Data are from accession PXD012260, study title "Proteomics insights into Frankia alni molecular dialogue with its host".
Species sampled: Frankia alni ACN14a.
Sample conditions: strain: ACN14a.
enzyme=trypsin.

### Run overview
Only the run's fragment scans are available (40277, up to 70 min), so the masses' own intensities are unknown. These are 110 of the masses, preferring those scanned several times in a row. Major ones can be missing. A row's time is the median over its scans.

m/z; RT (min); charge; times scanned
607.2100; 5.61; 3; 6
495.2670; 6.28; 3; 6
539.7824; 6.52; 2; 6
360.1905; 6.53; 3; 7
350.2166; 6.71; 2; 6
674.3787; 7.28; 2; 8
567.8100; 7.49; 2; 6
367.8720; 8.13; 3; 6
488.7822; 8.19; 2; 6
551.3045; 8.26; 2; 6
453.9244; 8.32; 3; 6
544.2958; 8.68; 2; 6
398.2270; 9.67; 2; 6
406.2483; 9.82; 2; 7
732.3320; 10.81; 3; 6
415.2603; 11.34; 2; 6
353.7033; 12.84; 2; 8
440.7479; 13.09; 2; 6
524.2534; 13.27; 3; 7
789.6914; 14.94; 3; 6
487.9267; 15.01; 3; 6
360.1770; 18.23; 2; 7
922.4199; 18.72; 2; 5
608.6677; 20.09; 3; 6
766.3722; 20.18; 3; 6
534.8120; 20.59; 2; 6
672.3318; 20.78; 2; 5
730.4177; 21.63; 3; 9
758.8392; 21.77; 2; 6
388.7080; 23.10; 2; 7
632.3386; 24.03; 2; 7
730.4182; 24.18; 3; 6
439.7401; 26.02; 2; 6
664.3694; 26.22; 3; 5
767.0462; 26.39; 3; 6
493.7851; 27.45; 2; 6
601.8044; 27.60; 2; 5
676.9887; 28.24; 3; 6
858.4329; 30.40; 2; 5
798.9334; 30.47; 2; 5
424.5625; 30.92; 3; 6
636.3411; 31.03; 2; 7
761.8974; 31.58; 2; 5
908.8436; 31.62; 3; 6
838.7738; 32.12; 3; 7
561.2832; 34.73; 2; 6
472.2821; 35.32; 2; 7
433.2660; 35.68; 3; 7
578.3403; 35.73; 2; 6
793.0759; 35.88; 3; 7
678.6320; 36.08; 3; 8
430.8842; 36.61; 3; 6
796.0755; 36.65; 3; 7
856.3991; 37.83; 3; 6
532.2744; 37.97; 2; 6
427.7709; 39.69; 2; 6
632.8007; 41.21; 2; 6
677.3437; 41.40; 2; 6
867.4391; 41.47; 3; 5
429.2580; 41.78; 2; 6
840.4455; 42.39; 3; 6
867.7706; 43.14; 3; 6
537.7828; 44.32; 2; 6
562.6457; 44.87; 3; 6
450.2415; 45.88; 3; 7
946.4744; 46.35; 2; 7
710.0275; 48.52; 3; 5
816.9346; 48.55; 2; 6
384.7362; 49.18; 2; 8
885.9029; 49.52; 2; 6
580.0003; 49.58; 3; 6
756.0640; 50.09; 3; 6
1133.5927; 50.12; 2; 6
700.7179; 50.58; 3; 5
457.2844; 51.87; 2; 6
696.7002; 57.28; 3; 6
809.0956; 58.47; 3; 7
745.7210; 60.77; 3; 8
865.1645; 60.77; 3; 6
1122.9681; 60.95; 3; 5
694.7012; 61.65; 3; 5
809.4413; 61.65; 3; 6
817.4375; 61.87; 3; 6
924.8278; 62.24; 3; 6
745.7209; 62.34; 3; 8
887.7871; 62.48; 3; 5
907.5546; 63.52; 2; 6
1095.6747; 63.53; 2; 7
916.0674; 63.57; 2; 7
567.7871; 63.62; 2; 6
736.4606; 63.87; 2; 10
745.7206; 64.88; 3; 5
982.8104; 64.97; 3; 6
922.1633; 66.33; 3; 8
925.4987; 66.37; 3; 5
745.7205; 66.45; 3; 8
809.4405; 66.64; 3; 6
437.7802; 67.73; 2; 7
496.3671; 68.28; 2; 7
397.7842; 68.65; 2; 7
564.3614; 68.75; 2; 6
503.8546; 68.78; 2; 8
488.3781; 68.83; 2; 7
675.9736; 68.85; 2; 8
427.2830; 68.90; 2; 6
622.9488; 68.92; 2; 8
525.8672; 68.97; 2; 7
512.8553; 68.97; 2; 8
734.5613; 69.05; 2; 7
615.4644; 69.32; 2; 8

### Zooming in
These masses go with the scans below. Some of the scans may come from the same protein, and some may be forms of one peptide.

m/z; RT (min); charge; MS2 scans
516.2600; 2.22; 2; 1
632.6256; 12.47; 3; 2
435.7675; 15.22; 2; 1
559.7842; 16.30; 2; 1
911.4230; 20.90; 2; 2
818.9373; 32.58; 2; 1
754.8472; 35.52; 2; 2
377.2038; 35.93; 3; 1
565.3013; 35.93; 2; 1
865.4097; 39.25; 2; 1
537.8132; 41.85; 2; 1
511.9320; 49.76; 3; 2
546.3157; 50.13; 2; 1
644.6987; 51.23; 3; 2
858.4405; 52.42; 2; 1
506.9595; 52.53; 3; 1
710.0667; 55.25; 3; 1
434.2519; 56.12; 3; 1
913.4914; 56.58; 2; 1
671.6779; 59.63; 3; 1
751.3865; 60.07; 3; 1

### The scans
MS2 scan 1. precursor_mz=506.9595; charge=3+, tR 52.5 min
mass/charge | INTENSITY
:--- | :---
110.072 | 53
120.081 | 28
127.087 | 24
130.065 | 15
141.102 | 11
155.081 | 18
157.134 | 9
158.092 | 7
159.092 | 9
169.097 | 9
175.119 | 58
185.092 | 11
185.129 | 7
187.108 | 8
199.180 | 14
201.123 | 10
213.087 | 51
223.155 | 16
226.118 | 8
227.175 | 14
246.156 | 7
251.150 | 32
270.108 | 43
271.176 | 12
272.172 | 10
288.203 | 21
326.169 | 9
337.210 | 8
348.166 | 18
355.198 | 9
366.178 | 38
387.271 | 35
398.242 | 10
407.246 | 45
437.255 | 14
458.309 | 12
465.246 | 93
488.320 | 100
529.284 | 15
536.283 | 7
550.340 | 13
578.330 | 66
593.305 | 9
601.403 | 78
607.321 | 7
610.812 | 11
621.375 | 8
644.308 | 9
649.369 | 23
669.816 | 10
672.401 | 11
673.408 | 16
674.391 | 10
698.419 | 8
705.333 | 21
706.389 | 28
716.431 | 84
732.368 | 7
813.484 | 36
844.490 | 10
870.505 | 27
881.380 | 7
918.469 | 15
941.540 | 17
Annotation:
175.119 y1+ +R
288.203 y2+ +L
387.271 y3+ +V
488.320 y4+ +T
601.403 y5+ +L
716.431 y6+ +D
813.484 y7+ +P
407.246 y7++
870.505 y8+ +G
941.540 y9+ +A
251.150 b2+ +HL
366.178 b3+ +D
465.246 b4+ +V
578.330 b5+ +L
649.369 b6+ +A
706.389 b7+ +G
918.469 b9+ +PD
158.092 y1-NH3+
271.176 y2-NH3+
698.419 y6-H2O+
398.242 y7-H2O++
348.166 b3-H2O+
223.155 a2+
621.375 a6+
127.087 GP-CO internal
155.081 GP internal
157.134 LA-CO internal
185.092 PD-CO internal
185.129 LA internal
201.123 TV internal
213.087 PD internal
226.118 AGP internal
270.108 GPD internal
326.169 PDL internal
110.072 Imm-H
Possible sequences:
1. HLDVLAGPDLTVLR [confident]
Source protein: Methyltransferase (FRAAL3697, Q0RJH2)

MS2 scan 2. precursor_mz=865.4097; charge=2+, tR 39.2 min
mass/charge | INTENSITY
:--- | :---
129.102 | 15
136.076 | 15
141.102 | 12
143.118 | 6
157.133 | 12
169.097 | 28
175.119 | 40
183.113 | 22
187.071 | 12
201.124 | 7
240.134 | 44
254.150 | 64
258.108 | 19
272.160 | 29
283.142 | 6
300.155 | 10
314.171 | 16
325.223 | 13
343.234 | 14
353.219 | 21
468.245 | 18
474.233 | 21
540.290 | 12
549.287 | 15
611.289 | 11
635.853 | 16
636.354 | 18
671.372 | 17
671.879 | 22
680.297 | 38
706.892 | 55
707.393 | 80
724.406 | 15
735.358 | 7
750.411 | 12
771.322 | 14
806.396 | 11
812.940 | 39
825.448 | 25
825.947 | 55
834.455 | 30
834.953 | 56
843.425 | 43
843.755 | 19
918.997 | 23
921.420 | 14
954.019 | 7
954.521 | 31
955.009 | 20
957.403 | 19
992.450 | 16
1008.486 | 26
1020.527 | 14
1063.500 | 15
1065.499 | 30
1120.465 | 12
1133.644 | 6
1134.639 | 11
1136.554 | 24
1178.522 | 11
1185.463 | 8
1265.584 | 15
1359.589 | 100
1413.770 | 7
Annotation:
175.119 y1+ +R
474.233 y4+ +PSD
611.289 y5+ +H
771.322 y6+ +C[Carbamidomethyl]
957.403 y7+ +W
1120.465 y8+ +Y
1359.589 y11+ +PAA
680.297 y11++
201.124 b2+ +LS
272.160 b3+ +A
183.113 b2-H2O+
254.150 b3-H2O+
353.219 b4-H2O+
240.134 PAA internal
136.076 Imm-Y
Possible sequences:
1. LSAVPAAYWC[Carbamidomethyl]HPSDR [confident]
Source protein: DUF5926 domain-containing protein (FRAAL6720, Q0RB45)

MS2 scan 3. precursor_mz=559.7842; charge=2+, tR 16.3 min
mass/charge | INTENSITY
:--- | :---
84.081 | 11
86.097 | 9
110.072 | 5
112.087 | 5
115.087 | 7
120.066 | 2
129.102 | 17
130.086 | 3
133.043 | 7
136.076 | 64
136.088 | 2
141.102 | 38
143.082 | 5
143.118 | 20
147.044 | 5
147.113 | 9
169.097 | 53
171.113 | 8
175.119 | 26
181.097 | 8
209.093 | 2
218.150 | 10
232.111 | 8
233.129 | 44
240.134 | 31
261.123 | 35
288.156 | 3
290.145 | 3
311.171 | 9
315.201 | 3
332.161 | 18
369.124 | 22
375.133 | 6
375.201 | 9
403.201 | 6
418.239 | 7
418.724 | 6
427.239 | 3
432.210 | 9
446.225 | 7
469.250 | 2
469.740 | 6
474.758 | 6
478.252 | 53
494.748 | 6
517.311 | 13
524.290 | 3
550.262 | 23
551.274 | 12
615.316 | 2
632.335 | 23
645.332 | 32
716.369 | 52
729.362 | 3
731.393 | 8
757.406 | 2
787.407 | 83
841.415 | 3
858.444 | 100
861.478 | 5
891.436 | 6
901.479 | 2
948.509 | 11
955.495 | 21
Annotation:
120.066 y1+ +T
432.210 y4+ +PTN
645.332 y6+ +GR
716.369 y7+ +A
787.407 y8+ +A
858.444 y9+ +A
955.495 y10+ +P
478.252 y10++
261.123 b2+ +YP
332.161 b3+ +A
403.201 b4+ +A
841.415 y9-NH3+
469.250 y10-H2O++
469.740 y10-NH3++
233.129 a2+
375.201 a4+
551.274 prec-NH3++
115.087 AA-CO internal
141.102 PA-CO internal
143.082 AA internal
169.097 PA internal
240.134 PAA internal
311.171 PAAA internal
524.290 PAAAGR internal
112.087 Imm-R-NH3
136.076 Imm-Y
Possible sequences:
1. YPAAAGRPTNT [confident]
Source protein: Metal-dependent hydrolase (FRAAL5475, Q0REK0)

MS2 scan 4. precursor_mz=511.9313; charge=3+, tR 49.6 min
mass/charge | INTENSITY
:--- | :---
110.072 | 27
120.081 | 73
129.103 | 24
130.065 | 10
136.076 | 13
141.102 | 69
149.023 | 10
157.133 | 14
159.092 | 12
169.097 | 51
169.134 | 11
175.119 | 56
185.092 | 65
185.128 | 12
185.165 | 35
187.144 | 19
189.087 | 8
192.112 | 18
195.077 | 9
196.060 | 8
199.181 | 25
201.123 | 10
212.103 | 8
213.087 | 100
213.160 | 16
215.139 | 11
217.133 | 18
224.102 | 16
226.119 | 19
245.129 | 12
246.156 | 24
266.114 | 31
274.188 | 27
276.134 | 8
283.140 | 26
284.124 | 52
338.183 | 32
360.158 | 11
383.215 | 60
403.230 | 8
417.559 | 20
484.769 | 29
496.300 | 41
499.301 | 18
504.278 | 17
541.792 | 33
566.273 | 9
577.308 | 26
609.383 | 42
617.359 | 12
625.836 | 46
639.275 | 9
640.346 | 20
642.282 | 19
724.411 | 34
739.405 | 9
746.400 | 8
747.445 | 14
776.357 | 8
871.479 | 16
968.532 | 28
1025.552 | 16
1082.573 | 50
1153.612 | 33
Annotation:
175.119 y1+ +R
246.156 y2+ +A
383.215 y3+ +H
192.112 y3++
496.300 y4+ +I
609.383 y5+ +L
724.411 y6+ +D
871.479 y7+ +F
968.532 y8+ +P
484.769 y8++
1025.552 y9+ +G
1082.573 y10+ +G
541.792 y10++
1153.612 y11+ +A
577.308 y11++
625.836 y12++ +P
417.559 y12+++
213.087 b2+ +DP
284.124 b3+ +A
504.278 y9-H2O++
195.077 b2-H2O+
266.114 b3-H2O+
185.092 a2+
141.102 PA-CO internal
169.097 PA internal
212.103 GGP internal
217.133 PF-CO internal
226.119 PAG internal
245.129 PF internal
283.140 PAGG internal
360.158 PFD internal
110.072 Imm-H
120.081 Imm-F
Possible sequences:
1. DPAPAGGPFDLIHAR [confident]
Source protein: Methyltransferase (FRAAL3697, Q0RJH2)

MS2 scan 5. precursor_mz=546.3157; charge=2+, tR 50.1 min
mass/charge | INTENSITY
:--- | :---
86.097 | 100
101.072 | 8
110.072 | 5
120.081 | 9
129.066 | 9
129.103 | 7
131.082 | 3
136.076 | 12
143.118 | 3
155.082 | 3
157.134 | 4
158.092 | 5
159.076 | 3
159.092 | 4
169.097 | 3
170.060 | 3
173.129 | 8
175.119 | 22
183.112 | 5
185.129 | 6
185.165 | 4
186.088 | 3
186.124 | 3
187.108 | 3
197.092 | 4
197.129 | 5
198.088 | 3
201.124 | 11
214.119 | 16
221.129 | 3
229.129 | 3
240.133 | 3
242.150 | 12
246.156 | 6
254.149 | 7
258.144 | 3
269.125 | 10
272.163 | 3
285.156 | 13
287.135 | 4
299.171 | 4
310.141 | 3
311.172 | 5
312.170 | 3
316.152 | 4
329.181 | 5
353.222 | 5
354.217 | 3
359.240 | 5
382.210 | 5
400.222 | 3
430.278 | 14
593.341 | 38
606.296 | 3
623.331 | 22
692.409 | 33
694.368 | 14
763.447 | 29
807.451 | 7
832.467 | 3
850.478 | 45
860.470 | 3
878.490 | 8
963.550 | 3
Annotation:
175.119 y1+ +R
246.156 y2+ +A
359.240 y3+ +L
430.278 y4+ +A
593.341 y5+ +Y
692.409 y6+ +V
763.447 y7+ +A
850.478 y8+ +S
129.066 b2+ +GA
242.150 b3+ +L
329.181 b4+ +S
400.222 b5+ +A
158.092 y1-NH3+
229.129 y2-NH3+
832.467 y8-H2O+
311.172 b4-H2O+
382.210 b5-H2O+
101.072 a2+
131.082 SA-CO internal
157.134 AL-CO internal
159.076 SA internal
173.129 LS-CO internal
183.112 LS-H2O internal
185.129 AL internal
201.124 LS internal
240.133 SAV-H2O internal
254.149 ALS-H2O internal
258.144 SAV internal
272.163 ALS internal
86.097 Imm-L/I
136.076 Imm-Y
Possible sequences:
1. GALSAVYALAR [confident]
Source protein: Phytoene synthase (FRAAL1429, Q0RQT6)
Further peaks fit a co-eluting peptide: VNALAPGFFR (2+, m/z 546.30): b2+ 214.119, b3+ 285.156, y5+ 623.331, y6+ 694.368, y7+ 807.451, y8+ 878.490

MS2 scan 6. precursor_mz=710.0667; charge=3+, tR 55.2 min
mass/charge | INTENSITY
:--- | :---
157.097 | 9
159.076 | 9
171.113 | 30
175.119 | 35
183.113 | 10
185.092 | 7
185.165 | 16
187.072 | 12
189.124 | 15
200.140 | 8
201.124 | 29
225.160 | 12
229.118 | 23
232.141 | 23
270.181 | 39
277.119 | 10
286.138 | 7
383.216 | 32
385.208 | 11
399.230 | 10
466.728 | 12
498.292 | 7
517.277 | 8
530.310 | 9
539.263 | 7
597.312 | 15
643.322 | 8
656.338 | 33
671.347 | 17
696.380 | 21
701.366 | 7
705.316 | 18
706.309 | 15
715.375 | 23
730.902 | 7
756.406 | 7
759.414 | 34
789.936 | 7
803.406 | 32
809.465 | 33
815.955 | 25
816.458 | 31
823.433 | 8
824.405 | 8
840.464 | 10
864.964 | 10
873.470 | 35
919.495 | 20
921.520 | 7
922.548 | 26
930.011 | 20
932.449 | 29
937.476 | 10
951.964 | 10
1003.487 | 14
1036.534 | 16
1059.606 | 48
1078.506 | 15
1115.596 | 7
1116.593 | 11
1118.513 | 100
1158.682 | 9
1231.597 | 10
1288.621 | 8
Annotation:
175.119 y1+ +R
383.216 y3+ +AH
597.312 y5+ +VD
696.380 y6+ +V
809.465 y7+ +L
922.548 y8+ +L
1059.606 y9+ +H
530.310 y9++
1158.682 y10+ +V
730.902 y13++ +SNT
759.414 y14++ +G
815.955 y15++ +I
873.470 y16++ +D
930.011 y17++ +I
171.113 b2+ +LG
270.181 b3+ +V
498.292 b5+ +ID
286.138 DIG internal
385.208 GVID internal
816.458 y15++ isotope
Possible sequences:
1. LGVIDIGSNTVHLLVVDAHR [confident]
Source protein: Exopolyphosphatase (FRAAL0968, Q0RS31)
Further peaks fit a co-eluting peptide: RLEEGAFEADLGL (2+, m/z 710.36): y2+ 189.124, b6+ 656.338, b7+ 803.406, b8+ 932.449, b9+ 1003.487, b10+ 1118.513, b11+ 1231.597, b12+ 1288.621

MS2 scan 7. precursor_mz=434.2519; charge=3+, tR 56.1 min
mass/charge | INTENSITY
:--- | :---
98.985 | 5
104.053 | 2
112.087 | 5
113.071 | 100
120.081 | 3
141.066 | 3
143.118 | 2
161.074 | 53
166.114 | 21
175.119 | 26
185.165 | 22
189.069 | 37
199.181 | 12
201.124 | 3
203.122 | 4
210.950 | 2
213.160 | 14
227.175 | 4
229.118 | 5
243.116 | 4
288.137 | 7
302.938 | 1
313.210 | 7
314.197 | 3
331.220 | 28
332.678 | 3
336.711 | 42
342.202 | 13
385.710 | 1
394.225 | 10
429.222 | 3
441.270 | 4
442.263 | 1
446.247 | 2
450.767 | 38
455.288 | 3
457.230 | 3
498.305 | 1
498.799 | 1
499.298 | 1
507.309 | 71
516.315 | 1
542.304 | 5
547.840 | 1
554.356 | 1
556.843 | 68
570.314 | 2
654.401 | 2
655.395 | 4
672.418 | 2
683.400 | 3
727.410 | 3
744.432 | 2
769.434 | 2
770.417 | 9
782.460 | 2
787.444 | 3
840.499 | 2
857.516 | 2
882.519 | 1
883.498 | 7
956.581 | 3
Annotation:
175.119 y1+ +R
331.220 y2+ +R
166.114 y2++
446.247 y3+ +D
672.418 y5+ +LL
336.711 y5++
787.444 y6+ +D
394.225 y6++
450.767 y7++ +L
507.309 y8++ +L
556.843 y9++ +V
189.069 b2+ +GM
288.137 b3+ +V
313.210 y2-H2O+
314.197 y2-NH3+
429.222 y3-NH3+
542.304 y4-NH3+
654.401 y5-H2O+
655.395 y5-NH3+
769.434 y6-H2O+
770.417 y6-NH3+
385.710 y6-NH3++
882.519 y7-H2O+
883.498 y7-NH3+
498.305 y8-H2O++
498.799 y8-NH3++
547.840 y9-H2O++
161.074 a2+
185.165 VL-CO internal
199.181 LL-CO internal
201.124 LD-CO internal
213.160 VL internal
227.175 LL internal
229.118 LD internal
342.202 LLD internal
441.270 VLLD internal
455.288 LLDL internal
457.230 DLLD internal
104.053 Imm-M
112.087 Imm-R-NH3
499.298 y8-NH3++ isotope
Possible sequences:
1. GMVLLDLLDRR [confident]
Source protein: Phytoene synthase (FRAAL1429, Q0RQT6)

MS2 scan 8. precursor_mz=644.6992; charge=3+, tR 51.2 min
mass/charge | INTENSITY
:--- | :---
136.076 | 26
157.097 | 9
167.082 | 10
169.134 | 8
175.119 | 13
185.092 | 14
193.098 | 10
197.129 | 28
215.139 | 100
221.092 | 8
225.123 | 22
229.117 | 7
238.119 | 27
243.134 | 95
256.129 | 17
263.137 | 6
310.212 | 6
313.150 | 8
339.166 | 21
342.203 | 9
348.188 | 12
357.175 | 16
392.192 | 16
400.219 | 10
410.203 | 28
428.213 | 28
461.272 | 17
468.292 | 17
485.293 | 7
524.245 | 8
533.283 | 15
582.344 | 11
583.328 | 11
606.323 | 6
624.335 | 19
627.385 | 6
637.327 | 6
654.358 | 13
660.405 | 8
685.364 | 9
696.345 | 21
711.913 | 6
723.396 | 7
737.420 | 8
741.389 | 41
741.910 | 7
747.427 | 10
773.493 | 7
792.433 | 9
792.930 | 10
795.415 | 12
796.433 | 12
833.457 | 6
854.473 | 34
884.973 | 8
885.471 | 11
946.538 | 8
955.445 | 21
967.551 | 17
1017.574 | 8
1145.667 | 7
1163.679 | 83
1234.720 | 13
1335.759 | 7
Annotation:
468.292 y4+
654.358 y6+ +AD
741.389 y7+ +S
854.473 y8+ +L
967.551 y9+ +I
1163.679 y11+ +PV
582.344 y11++
1234.720 y12+ +A
1335.759 y13+ +T
747.427 y15++ +SA
243.134 b2+ +EL
342.203 b3+ +V
637.327 y6-NH3+
1145.667 y11-H2O+
225.123 b2-H2O+
792.433 b16-H2O++
215.139 a2+
157.097 PS-CO internal
167.082 PS-H2O internal
169.134 VP-CO internal
185.092 PS internal
197.129 VP internal
238.119 PSA-H2O internal
256.129 PSA internal
310.212 LVP internal
357.175 PSAT internal
428.213 PSATA internal
792.930 b16-H2O++ isotope
Possible sequences:
1. ELVPSATAPVILSADHLAK [confident]
Source protein: DUF5926 domain-containing protein (FRAAL6720, Q0RB45)
Further peaks fit a co-eluting peptide: GYIC[Carbamidomethyl]VYPFNR (2+, m/z 644.81): y1+ 175.119, b2+ 221.092, y4+ 533.283, y5+ 696.345, y6+ 795.415, y7+ 955.445

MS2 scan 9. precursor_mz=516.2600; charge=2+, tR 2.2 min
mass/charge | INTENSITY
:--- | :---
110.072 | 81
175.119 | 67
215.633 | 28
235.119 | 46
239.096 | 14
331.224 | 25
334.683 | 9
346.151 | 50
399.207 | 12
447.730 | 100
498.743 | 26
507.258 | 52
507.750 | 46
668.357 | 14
Annotation:
175.119 y1+ +R
331.224 y2+ +R
668.357 y5+ +HAE
334.683 y5++
399.207 y6++ +E
447.730 y7++ +P
235.119 b2+ +HP
346.151 b3-H2O+
507.258 prec-H2O++
507.750 prec-NH3++
110.072 Imm-H
Possible sequences:
1. HPEHAERR [confident]
Source protein: DUF5926 domain-containing protein (FRAAL6720, Q0RB45)

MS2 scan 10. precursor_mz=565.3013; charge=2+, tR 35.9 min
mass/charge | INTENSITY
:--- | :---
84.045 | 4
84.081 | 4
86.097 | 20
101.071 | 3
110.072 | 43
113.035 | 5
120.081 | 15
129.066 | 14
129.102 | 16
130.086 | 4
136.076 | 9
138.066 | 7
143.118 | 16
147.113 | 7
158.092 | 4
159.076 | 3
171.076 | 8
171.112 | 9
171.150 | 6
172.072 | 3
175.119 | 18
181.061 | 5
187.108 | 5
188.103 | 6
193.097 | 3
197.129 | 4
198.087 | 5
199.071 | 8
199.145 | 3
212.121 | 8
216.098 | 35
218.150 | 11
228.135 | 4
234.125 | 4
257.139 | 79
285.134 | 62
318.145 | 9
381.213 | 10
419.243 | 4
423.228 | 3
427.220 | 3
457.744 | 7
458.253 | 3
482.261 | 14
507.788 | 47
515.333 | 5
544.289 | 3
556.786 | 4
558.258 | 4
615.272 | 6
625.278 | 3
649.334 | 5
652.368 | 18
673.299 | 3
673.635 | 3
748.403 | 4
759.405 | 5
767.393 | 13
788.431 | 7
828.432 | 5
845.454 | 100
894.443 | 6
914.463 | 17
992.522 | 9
Annotation:
175.119 y1+ +R
515.333 y5+
759.405 y7+ +ED
458.253 y8++ +R
507.788 y9++ +V
615.272 b5+
158.092 y1-NH3+
187.108 a2+
556.786 prec-NH3++
84.045 Imm-E-H2O
86.097 Imm-L/I
Possible sequences:
1. DVREDLLGGR [confident]
Source protein: Phytoene synthase (FRAAL1429, Q0RQT6)
Further peaks fit a co-eluting peptide: TNFDGITYAK (2+, m/z 565.28): y1+ 147.113, b2+ 216.098, y2+ 218.150, y3+ 381.213, y4+ 482.261, y6+ 652.368, y7+ 767.393, y8+ 914.463

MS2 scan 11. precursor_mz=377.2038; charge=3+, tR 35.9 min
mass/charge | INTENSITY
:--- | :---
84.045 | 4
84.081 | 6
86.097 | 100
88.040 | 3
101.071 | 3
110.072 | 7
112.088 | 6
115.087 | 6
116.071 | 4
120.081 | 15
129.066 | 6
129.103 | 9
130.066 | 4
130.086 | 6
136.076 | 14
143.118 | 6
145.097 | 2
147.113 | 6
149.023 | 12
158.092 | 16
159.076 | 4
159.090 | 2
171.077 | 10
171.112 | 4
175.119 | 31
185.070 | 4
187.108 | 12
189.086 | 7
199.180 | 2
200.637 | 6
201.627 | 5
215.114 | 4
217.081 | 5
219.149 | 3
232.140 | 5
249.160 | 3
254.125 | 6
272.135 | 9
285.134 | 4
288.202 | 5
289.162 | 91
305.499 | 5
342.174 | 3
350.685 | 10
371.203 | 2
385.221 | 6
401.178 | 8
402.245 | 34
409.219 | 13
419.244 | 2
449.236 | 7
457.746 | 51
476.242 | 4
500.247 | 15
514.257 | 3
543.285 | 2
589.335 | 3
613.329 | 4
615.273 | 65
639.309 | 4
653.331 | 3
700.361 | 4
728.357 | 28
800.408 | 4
Annotation:
175.119 y1+ +R
232.140 y2+ +G
289.162 y3+ +G
402.245 y4+ +L
201.627 y4++
371.203 b3+ +DVR
500.247 b4+ +E
615.273 b5+ +D
728.357 b6+ +L
158.092 y1-NH3+
215.114 y2-NH3+
272.135 y3-NH3+
385.221 y4-NH3+
613.329 y6-NH3+
88.040 a1+
187.108 a2+
700.361 a6+
143.118 LG-CO internal
171.112 LG internal
401.178 RED internal
84.045 Imm-E-H2O
86.097 Imm-L/I
112.088 Imm-R-NH3
Possible sequences:
1. DVREDLLGGR [confident]
Source protein: Phytoene synthase (FRAAL1429, Q0RQT6)

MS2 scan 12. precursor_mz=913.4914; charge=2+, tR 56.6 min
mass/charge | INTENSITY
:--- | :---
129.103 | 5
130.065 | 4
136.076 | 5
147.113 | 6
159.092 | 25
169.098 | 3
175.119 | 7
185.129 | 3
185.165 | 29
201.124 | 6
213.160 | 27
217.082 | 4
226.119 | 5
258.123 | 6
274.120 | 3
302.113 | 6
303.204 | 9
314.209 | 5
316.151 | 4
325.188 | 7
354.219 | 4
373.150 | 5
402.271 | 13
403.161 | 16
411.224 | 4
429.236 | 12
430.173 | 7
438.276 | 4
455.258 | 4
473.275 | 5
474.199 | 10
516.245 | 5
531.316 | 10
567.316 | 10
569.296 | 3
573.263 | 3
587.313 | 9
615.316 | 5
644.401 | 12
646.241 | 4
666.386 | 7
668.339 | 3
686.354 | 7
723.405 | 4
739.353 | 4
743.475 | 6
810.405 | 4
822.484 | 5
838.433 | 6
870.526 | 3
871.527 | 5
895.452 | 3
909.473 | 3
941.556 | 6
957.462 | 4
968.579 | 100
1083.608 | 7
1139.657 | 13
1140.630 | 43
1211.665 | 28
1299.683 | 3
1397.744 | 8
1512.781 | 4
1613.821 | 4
Annotation:
147.113 y1+ +K
303.204 y3+ +GV
402.271 y4+ +V
531.316 y5+ +E
644.401 y6+ +L
743.475 y7+ +V
871.527 y9+ +GA
968.579 y10+ +P
1083.608 y11+ +D
1140.630 y12+ +G
1211.665 y13+ +A
1397.744 y14+ +W
1512.781 y15+ +D
1613.821 y16+ +T
213.160 b2+ +LV
314.209 b3+ +T
429.236 b4+ +D
615.316 b5+ +W
686.354 b6+ +A
129.103 y1-H2O+
411.224 b4-H2O+
668.339 b6-H2O+
185.165 a2+
201.124 VT internal
217.082 TD internal
226.119 PGA internal
258.123 WA internal
274.120 DW-CO internal
302.113 DW internal
316.151 VTD internal
325.188 PGAV internal
373.150 DWA internal
403.161 TDW internal
430.173 DWAG internal
438.276 PGAVL internal
474.199 TDWA internal
567.316 PGAVLE internal
159.092 Imm-W
Possible sequences:
1. LVTDWAGDPGAVLEVGVK [confident]
Source protein: MaoC-like domain-containing protein (FRAAL1061, Q0RRT9)

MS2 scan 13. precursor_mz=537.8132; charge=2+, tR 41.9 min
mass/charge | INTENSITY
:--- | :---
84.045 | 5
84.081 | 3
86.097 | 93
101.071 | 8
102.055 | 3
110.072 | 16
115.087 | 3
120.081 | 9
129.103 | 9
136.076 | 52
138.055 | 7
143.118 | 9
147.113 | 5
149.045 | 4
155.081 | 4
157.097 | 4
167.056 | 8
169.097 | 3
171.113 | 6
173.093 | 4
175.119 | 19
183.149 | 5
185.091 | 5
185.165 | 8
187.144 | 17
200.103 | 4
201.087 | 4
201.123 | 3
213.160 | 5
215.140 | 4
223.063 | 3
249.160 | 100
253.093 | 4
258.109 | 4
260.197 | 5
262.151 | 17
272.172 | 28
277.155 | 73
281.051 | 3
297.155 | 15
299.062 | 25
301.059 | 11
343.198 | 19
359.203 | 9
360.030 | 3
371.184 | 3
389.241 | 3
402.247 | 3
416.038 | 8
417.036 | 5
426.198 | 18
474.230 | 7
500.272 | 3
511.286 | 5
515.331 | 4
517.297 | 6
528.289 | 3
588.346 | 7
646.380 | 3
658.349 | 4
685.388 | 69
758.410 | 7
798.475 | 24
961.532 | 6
Annotation:
147.113 y1+ +K
260.197 y2+ +L
389.241 y3+ +E
517.297 y4+ +Q
685.388 y6+ +PA
343.198 y6++
798.475 y7+ +L
961.532 y8+ +Y
277.155 b2+ +IY
129.103 y1-H2O+
500.272 y4-NH3+
249.160 a2+
169.097 PA internal
200.103 AQ internal
258.109 QE internal
297.155 PAQ internal
426.198 PAQE internal
84.045 Imm-E-H2O
84.081 Imm-K-NH3
86.097 Imm-L/I
101.071 Imm-Q
102.055 Imm-E
136.076 Imm-Y
Possible sequences:
1. IYLPAQELK [confident]
Source protein: Phytoene synthase (FRAAL1429, Q0RQT6)

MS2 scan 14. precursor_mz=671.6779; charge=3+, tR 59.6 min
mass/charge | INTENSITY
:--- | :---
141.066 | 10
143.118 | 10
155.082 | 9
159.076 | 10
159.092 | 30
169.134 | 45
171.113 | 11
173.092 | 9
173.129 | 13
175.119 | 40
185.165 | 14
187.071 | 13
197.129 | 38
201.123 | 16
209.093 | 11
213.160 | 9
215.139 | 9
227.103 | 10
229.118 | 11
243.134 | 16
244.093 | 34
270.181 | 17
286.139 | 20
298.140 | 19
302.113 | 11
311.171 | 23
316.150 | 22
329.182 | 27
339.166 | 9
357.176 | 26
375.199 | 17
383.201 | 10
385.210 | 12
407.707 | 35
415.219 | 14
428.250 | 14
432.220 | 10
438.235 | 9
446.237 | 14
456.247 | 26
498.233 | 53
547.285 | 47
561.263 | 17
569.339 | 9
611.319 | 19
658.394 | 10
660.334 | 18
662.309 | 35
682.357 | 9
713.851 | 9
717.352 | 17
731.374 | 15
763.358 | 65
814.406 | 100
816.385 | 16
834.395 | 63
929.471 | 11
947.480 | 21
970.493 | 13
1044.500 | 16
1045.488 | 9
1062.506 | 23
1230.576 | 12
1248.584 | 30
Annotation:
175.119 y1+ +R
375.199 y3+ +AE
446.237 y4+ +A
547.285 y5+ +T
662.309 y6+ +D
763.358 y7+ +T
834.395 y8+ +A
947.480 y9+ +L
1062.506 y10+ +D
1248.584 y11+ +W
187.071 b2+ +AD
244.093 b3+ +G
357.176 b4+ +L
456.247 b5+ +V
816.385 y8-H2O+
929.471 y9-H2O+
1044.500 y10-H2O+
1045.488 y10-NH3+
1230.576 y11-H2O+
713.851 y13-H2O++
339.166 b4-H2O+
438.235 b5-H2O+
159.076 a2+
329.182 a4+
428.250 a5+
143.118 GL-CO internal
155.082 AT-H2O internal
169.134 PV-CO internal
171.113 GL internal
173.092 AT internal
185.165 LV-CO internal
197.129 PV internal
201.123 DL-CO internal
213.160 LV internal
229.118 DL internal
270.181 GLV internal
286.139 DGL internal
302.113 WD internal
385.210 DGLV internal
498.233 PVWD internal
611.319 PVWDL internal
682.357 PVWDLA internal
159.092 Imm-W
Possible sequences:
1. ADGLVIPVWDLATDTAAER [confident]
Source protein: DUF5926 domain-containing protein (FRAAL6720, Q0RB45)

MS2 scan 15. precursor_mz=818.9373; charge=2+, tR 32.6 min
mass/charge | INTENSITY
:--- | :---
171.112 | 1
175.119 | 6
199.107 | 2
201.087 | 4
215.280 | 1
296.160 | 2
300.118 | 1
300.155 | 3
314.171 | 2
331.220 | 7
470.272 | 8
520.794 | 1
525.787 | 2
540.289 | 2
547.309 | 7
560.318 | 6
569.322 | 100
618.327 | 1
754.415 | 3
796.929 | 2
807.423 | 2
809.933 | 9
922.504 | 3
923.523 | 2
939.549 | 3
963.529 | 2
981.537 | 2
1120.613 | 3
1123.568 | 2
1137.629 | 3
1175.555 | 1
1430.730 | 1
Annotation:
175.119 y1+ +R
331.220 y2+ +R
470.272 y8++
520.794 y9++ +T
1137.629 y10+ +P
569.322 y10++
754.415 y14++
201.087 b2+ +EA
314.171 b3+ +L
540.289 y4-NH3+
922.504 y8-NH3+
1120.613 y10-NH3+
560.318 y10-H2O++
618.327 y11-NH3++
296.160 b3-H2O+
809.933 prec-H2O++
171.112 PT-CO internal
199.107 PT internal
300.155 LAD internal
Possible sequences:
1. EALADPTPLTAPERR [confident]
Source protein: DUF5926 domain-containing protein (FRAAL6720, Q0RB45)

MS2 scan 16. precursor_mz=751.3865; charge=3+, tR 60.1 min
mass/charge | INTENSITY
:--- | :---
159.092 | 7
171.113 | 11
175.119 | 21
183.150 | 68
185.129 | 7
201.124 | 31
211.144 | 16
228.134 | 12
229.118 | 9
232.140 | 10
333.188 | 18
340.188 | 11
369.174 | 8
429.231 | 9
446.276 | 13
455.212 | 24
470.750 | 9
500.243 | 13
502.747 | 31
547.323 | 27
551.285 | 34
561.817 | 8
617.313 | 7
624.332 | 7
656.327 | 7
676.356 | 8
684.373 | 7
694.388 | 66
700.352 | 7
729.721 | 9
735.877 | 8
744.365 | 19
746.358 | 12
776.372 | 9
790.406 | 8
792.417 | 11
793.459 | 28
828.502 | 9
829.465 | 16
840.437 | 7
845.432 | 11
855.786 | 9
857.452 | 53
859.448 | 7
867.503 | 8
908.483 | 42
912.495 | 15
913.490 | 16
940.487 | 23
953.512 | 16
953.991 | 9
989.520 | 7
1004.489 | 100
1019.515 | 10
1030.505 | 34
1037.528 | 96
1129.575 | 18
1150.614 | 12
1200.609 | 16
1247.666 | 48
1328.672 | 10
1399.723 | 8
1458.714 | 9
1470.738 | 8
Annotation: none
Possible sequences: unassigned
Some peaks fit a peptide that may have been co-isolated: DIDRPFLM[Oxidation]PIEDVFTITGR (3+, m/z 751.05): y1+ 175.119, b2+ 229.118, y2+ 232.140, y3+ 333.188, y4+ 446.276, b4+ 500.243, y5+ 547.323, y6+ 694.388, b6+ 744.365, y7+ 793.459, b7+ 857.452, y8+ 908.483, b8+ 1004.489, y9+ 1037.528, y10+ 1150.614, y11+ 1247.666

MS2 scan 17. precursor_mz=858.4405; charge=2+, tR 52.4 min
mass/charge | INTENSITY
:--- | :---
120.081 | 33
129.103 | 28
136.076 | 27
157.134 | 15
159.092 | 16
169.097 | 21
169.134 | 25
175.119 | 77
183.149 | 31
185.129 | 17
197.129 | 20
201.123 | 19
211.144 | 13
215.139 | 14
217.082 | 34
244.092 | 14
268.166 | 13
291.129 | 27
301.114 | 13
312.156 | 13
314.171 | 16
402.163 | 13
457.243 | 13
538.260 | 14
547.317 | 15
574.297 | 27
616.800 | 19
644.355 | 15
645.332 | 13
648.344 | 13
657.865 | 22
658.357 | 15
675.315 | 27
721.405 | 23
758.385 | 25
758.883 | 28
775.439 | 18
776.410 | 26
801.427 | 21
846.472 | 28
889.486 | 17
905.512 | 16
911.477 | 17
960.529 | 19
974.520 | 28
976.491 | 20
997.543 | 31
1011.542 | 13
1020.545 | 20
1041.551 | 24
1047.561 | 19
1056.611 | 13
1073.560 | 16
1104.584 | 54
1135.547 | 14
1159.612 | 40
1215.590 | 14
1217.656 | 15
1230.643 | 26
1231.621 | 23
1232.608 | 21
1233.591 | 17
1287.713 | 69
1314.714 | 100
Annotation:
175.119 y1+ +R
648.344 y5+
776.410 y6+ +Q
889.486 y7+ +I
960.529 y8+ +A
1047.561 y9+ +S
1104.584 y10+ +G
1217.656 y11+ +L
1314.714 y12+ +P
657.865 y12++
217.082 b2+ +TD
402.163 b4+ +GQ
758.385 y6-H2O+
268.166 PLG internal
301.114 DGQ internal
159.092 Imm-W
Possible sequences:
1. TDGQPLGSAIQSVTWR [confident]
Source protein: Uncharacterized protein (FRAAL4990, Q0RFV9)

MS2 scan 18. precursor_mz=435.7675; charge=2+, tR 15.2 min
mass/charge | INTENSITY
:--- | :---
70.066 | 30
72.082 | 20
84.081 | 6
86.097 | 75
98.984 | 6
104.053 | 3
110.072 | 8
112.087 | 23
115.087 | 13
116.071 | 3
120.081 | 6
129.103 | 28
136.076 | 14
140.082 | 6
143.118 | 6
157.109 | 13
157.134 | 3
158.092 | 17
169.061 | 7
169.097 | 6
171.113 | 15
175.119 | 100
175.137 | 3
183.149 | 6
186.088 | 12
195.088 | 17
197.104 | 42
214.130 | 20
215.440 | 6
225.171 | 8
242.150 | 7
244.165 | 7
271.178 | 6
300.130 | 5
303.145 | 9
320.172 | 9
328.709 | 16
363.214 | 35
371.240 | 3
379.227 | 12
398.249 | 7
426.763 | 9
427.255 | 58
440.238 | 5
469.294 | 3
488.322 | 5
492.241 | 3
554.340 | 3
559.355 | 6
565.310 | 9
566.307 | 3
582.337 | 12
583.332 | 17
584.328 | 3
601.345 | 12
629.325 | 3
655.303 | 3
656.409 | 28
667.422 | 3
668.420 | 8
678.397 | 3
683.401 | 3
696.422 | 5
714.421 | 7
Annotation:
175.119 y1+ +R
601.345 y6+
714.421 y7+ +L
398.249 b4+
469.294 b5+ +A
583.332 b6+ +N
696.422 b7+ +L
157.109 y1-H2O+
158.092 y1-NH3+
271.178 y2-NH3+
565.310 b6-H2O+
566.307 b6-NH3+
678.397 b7-H2O+
668.420 a7+
426.763 prec-H2O++
427.255 prec-NH3++
242.150 LGA internal
86.097 Imm-L/I
112.087 Imm-R-NH3
Possible sequences:
1. RLGAANLR [confident]
Source protein: Metal-dependent hydrolase (FRAAL5475, Q0REK0)
Further peaks fit a co-eluting peptide: GRPASIIR (2+, m/z 435.27): b2+ 214.130, y4+ 488.322, y5+ 559.355, b6+ 582.337, y6+ 656.409

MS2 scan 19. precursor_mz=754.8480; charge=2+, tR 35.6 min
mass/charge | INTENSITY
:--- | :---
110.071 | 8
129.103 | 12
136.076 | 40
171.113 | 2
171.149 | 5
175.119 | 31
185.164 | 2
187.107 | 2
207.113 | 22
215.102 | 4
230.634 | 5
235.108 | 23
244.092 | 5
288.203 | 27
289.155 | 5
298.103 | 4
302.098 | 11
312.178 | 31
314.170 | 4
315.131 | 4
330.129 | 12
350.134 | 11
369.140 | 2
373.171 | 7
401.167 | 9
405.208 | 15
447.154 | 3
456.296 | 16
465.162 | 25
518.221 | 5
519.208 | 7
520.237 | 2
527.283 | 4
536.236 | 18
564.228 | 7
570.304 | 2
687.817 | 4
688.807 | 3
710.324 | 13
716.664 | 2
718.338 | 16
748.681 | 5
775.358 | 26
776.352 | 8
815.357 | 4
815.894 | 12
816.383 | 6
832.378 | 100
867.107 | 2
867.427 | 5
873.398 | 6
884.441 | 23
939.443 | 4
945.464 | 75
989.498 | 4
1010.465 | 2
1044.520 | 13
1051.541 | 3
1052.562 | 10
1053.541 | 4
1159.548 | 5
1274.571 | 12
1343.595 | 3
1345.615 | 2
Annotation:
175.119 y1+ +R
405.208 y3+ +TE
520.237 y4+ +D
718.338 y6+ +PT
775.358 y7+ +G
832.378 y8+ +G
945.464 y9+ +L
1044.520 y10+ +V
1159.548 y11+ +D
1274.571 y12+ +D
1345.615 y13+ +A
235.108 b2+ +YA
350.134 b3+ +D
465.162 b4+ +D
564.228 b5+ +V
815.357 y8-NH3+
447.154 b4-H2O+
207.113 a2+
536.236 a5+
171.113 LG internal
187.107 DV-CO internal
215.102 DV internal
302.098 ADD internal
330.129 DDV internal
401.167 ADDV internal
136.076 Imm-Y
Possible sequences:
1. YADDVLGGPTDTER [confident]
Source protein: Methyltransferase (FRAAL3697, Q0RJH2)

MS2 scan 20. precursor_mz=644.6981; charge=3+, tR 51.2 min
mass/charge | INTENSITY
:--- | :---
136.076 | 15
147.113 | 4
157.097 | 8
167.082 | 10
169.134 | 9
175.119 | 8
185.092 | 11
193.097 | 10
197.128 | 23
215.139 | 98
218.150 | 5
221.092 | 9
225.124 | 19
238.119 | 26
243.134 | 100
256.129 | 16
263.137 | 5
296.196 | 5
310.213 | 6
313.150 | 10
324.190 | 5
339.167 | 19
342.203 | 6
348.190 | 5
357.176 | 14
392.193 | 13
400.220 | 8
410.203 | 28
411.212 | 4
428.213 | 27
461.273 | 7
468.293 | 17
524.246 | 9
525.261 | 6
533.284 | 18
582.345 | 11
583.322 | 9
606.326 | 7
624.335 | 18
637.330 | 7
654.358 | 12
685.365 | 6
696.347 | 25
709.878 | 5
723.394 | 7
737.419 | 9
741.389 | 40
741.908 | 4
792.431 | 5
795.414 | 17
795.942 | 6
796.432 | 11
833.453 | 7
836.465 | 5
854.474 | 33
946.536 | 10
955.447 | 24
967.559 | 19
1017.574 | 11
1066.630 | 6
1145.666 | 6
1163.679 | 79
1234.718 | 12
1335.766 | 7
The same precursor as scan 8 and at about the same time. Recurring here: that scan's y6+, y7+, y8+, y9+, y11+, y11++, y12+ and y13+.
Annotation:
147.113 y1+ +K
218.150 y2+ +A
468.293 y4+ +HL
583.322 y5+ +D
654.358 y6+ +A
741.389 y7+ +S
854.474 y8+ +L
967.559 y9+ +I
1066.630 y10+ +V
1163.679 y11+ +P
582.345 y11++
1234.718 y12+ +A
1335.766 y13+ +T
795.942 y16++ +PSA
243.134 b2+ +EL
342.203 b3+ +V
637.330 y6-NH3+
836.465 y8-H2O+
1145.666 y11-H2O+
225.124 b2-H2O+
324.190 b3-H2O+
792.431 b16-H2O++
215.139 a2+
157.097 PS-CO internal
167.082 PS-H2O internal
169.134 VP-CO internal
185.092 PS internal
197.128 VP internal
238.119 PSA-H2O internal
256.129 PSA internal
310.213 LVP internal
357.176 PSAT internal
428.213 PSATA internal
Possible sequences:
1. ELVPSATAPVILSADHLAK [confident]
Source protein: DUF5926 domain-containing protein (FRAAL6720, Q0RB45)
Further peaks fit a co-eluting peptide: GYIC[Carbamidomethyl]VYPFNR (2+, m/z 644.81): y1+ 175.119, b2+ 221.092, y4+ 533.284, y5+ 696.347, y6+ 795.414, y7+ 955.447

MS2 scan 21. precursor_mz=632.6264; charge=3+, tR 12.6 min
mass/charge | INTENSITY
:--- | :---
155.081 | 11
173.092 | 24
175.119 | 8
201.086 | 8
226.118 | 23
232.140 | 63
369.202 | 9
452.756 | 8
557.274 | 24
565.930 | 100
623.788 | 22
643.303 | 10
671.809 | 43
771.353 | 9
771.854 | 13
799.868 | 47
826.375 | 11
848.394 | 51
Annotation:
175.119 y1+ +R
232.140 y2+ +G
557.274 y11++
671.809 y14++ +GGD
771.353 y16++ +AQ
799.868 y17++ +G
848.394 y18++ +P
565.930 y18+++
201.086 b2+ +AE
173.092 a2+
155.081 PG internal
226.118 PGA internal
771.854 y16++ isotope
Possible sequences:
1. AEPGAQGGDAAGDRQAPDGR [probable]
Source protein: Exopolyphosphatase (FRAAL0968, Q0RS31)

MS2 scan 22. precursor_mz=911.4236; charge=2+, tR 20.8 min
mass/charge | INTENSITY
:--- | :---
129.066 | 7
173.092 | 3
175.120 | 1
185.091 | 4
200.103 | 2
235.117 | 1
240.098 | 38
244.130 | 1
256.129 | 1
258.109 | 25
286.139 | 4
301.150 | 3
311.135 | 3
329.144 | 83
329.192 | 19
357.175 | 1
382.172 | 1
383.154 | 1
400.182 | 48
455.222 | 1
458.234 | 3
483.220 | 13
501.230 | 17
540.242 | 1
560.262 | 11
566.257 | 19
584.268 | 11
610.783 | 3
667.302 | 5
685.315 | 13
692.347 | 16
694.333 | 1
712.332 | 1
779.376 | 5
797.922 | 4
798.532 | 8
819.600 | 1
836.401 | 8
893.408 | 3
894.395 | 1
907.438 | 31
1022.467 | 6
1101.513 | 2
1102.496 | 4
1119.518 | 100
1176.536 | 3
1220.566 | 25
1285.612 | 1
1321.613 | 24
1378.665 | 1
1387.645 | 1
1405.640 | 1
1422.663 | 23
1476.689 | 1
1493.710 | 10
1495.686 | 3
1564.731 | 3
Annotation: none
Possible sequences: unidentified

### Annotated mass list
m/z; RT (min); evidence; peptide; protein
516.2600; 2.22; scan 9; HPEHAERR; DUF5926 domain-containing protein (Q0RB45)
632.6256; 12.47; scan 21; AEPGAQGGDAAGDRQAPDGR; Exopolyphosphatase (Q0RS31)
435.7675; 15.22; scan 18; RLGAANLR; Metal-dependent hydrolase (Q0REK0)
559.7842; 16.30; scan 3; YPAAAGRPTNT; Metal-dependent hydrolase (Q0REK0)
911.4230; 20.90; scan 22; unknown; -
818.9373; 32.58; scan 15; EALADPTPLTAPERR; DUF5926 domain-containing protein (Q0RB45)
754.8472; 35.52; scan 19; YADDVLGGPTDTER; Methyltransferase (Q0RJH2)
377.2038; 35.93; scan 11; DVREDLLGGR; Phytoene synthase (Q0RQT6)
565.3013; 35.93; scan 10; DVREDLLGGR; Phytoene synthase (Q0RQT6)
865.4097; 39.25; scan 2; LSAVPAAYWC[Carbamidomethyl]HPSDR; DUF5926 domain-containing protein (Q0RB45)
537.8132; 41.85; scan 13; IYLPAQELK; Phytoene synthase (Q0RQT6)
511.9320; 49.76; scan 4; DPAPAGGPFDLIHAR; Methyltransferase (Q0RJH2)
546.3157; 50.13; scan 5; GALSAVYALAR; Phytoene synthase (Q0RQT6)
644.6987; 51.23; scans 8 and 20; ELVPSATAPVILSADHLAK; DUF5926 domain-containing protein (Q0RB45)
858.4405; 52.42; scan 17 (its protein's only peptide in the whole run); TDGQPLGSAIQSVTWR; Uncharacterized protein (Q0RFV9) (rests on one peptide)
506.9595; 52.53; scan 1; HLDVLAGPDLTVLR; Methyltransferase (Q0RJH2)
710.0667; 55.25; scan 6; LGVIDIGSNTVHLLVVDAHR; Exopolyphosphatase (Q0RS31)
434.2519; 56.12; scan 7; GMVLLDLLDRR; Phytoene synthase (Q0RQT6)
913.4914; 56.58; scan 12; LVTDWAGDPGAVLEVGVK; MaoC-like domain-containing protein (Q0RRT9)
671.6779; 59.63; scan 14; ADGLVIPVWDLATDTAAER; DUF5926 domain-containing protein (Q0RB45)
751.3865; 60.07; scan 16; unknown; -

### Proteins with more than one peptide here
- Scans 1, 4 and 19: 3 peptides of Methyltransferase (FRAAL3697, Q0RJH2). These scans cover residues 11-24, 86-99 and 105-119 of its 269 residues.
- Scans 2, 8, 9, 14, 15 and 20: 5 peptides of DUF5926 domain-containing protein (FRAAL6720, Q0RB45). These scans cover residues 3-29, 158-172, 246-264 and 278-292 of its 305 residues.
- Scans 3 and 18: 2 peptides of Metal-dependent hydrolase (FRAAL5475, Q0REK0). These scans cover residues 235-242 and 270-280 of its 280 residues.
- Scans 5, 7, 10, 11 and 13: 4 peptides of Phytoene synthase (FRAAL1429, Q0RQT6). These scans cover residues 41-51, 177-195 and 234-244 of its 299 residues.
- Scans 6 and 21: 2 peptides of Exopolyphosphatase (FRAAL0968, Q0RS31). These scans cover residues 22-41 and 115-134 of its 423 residues.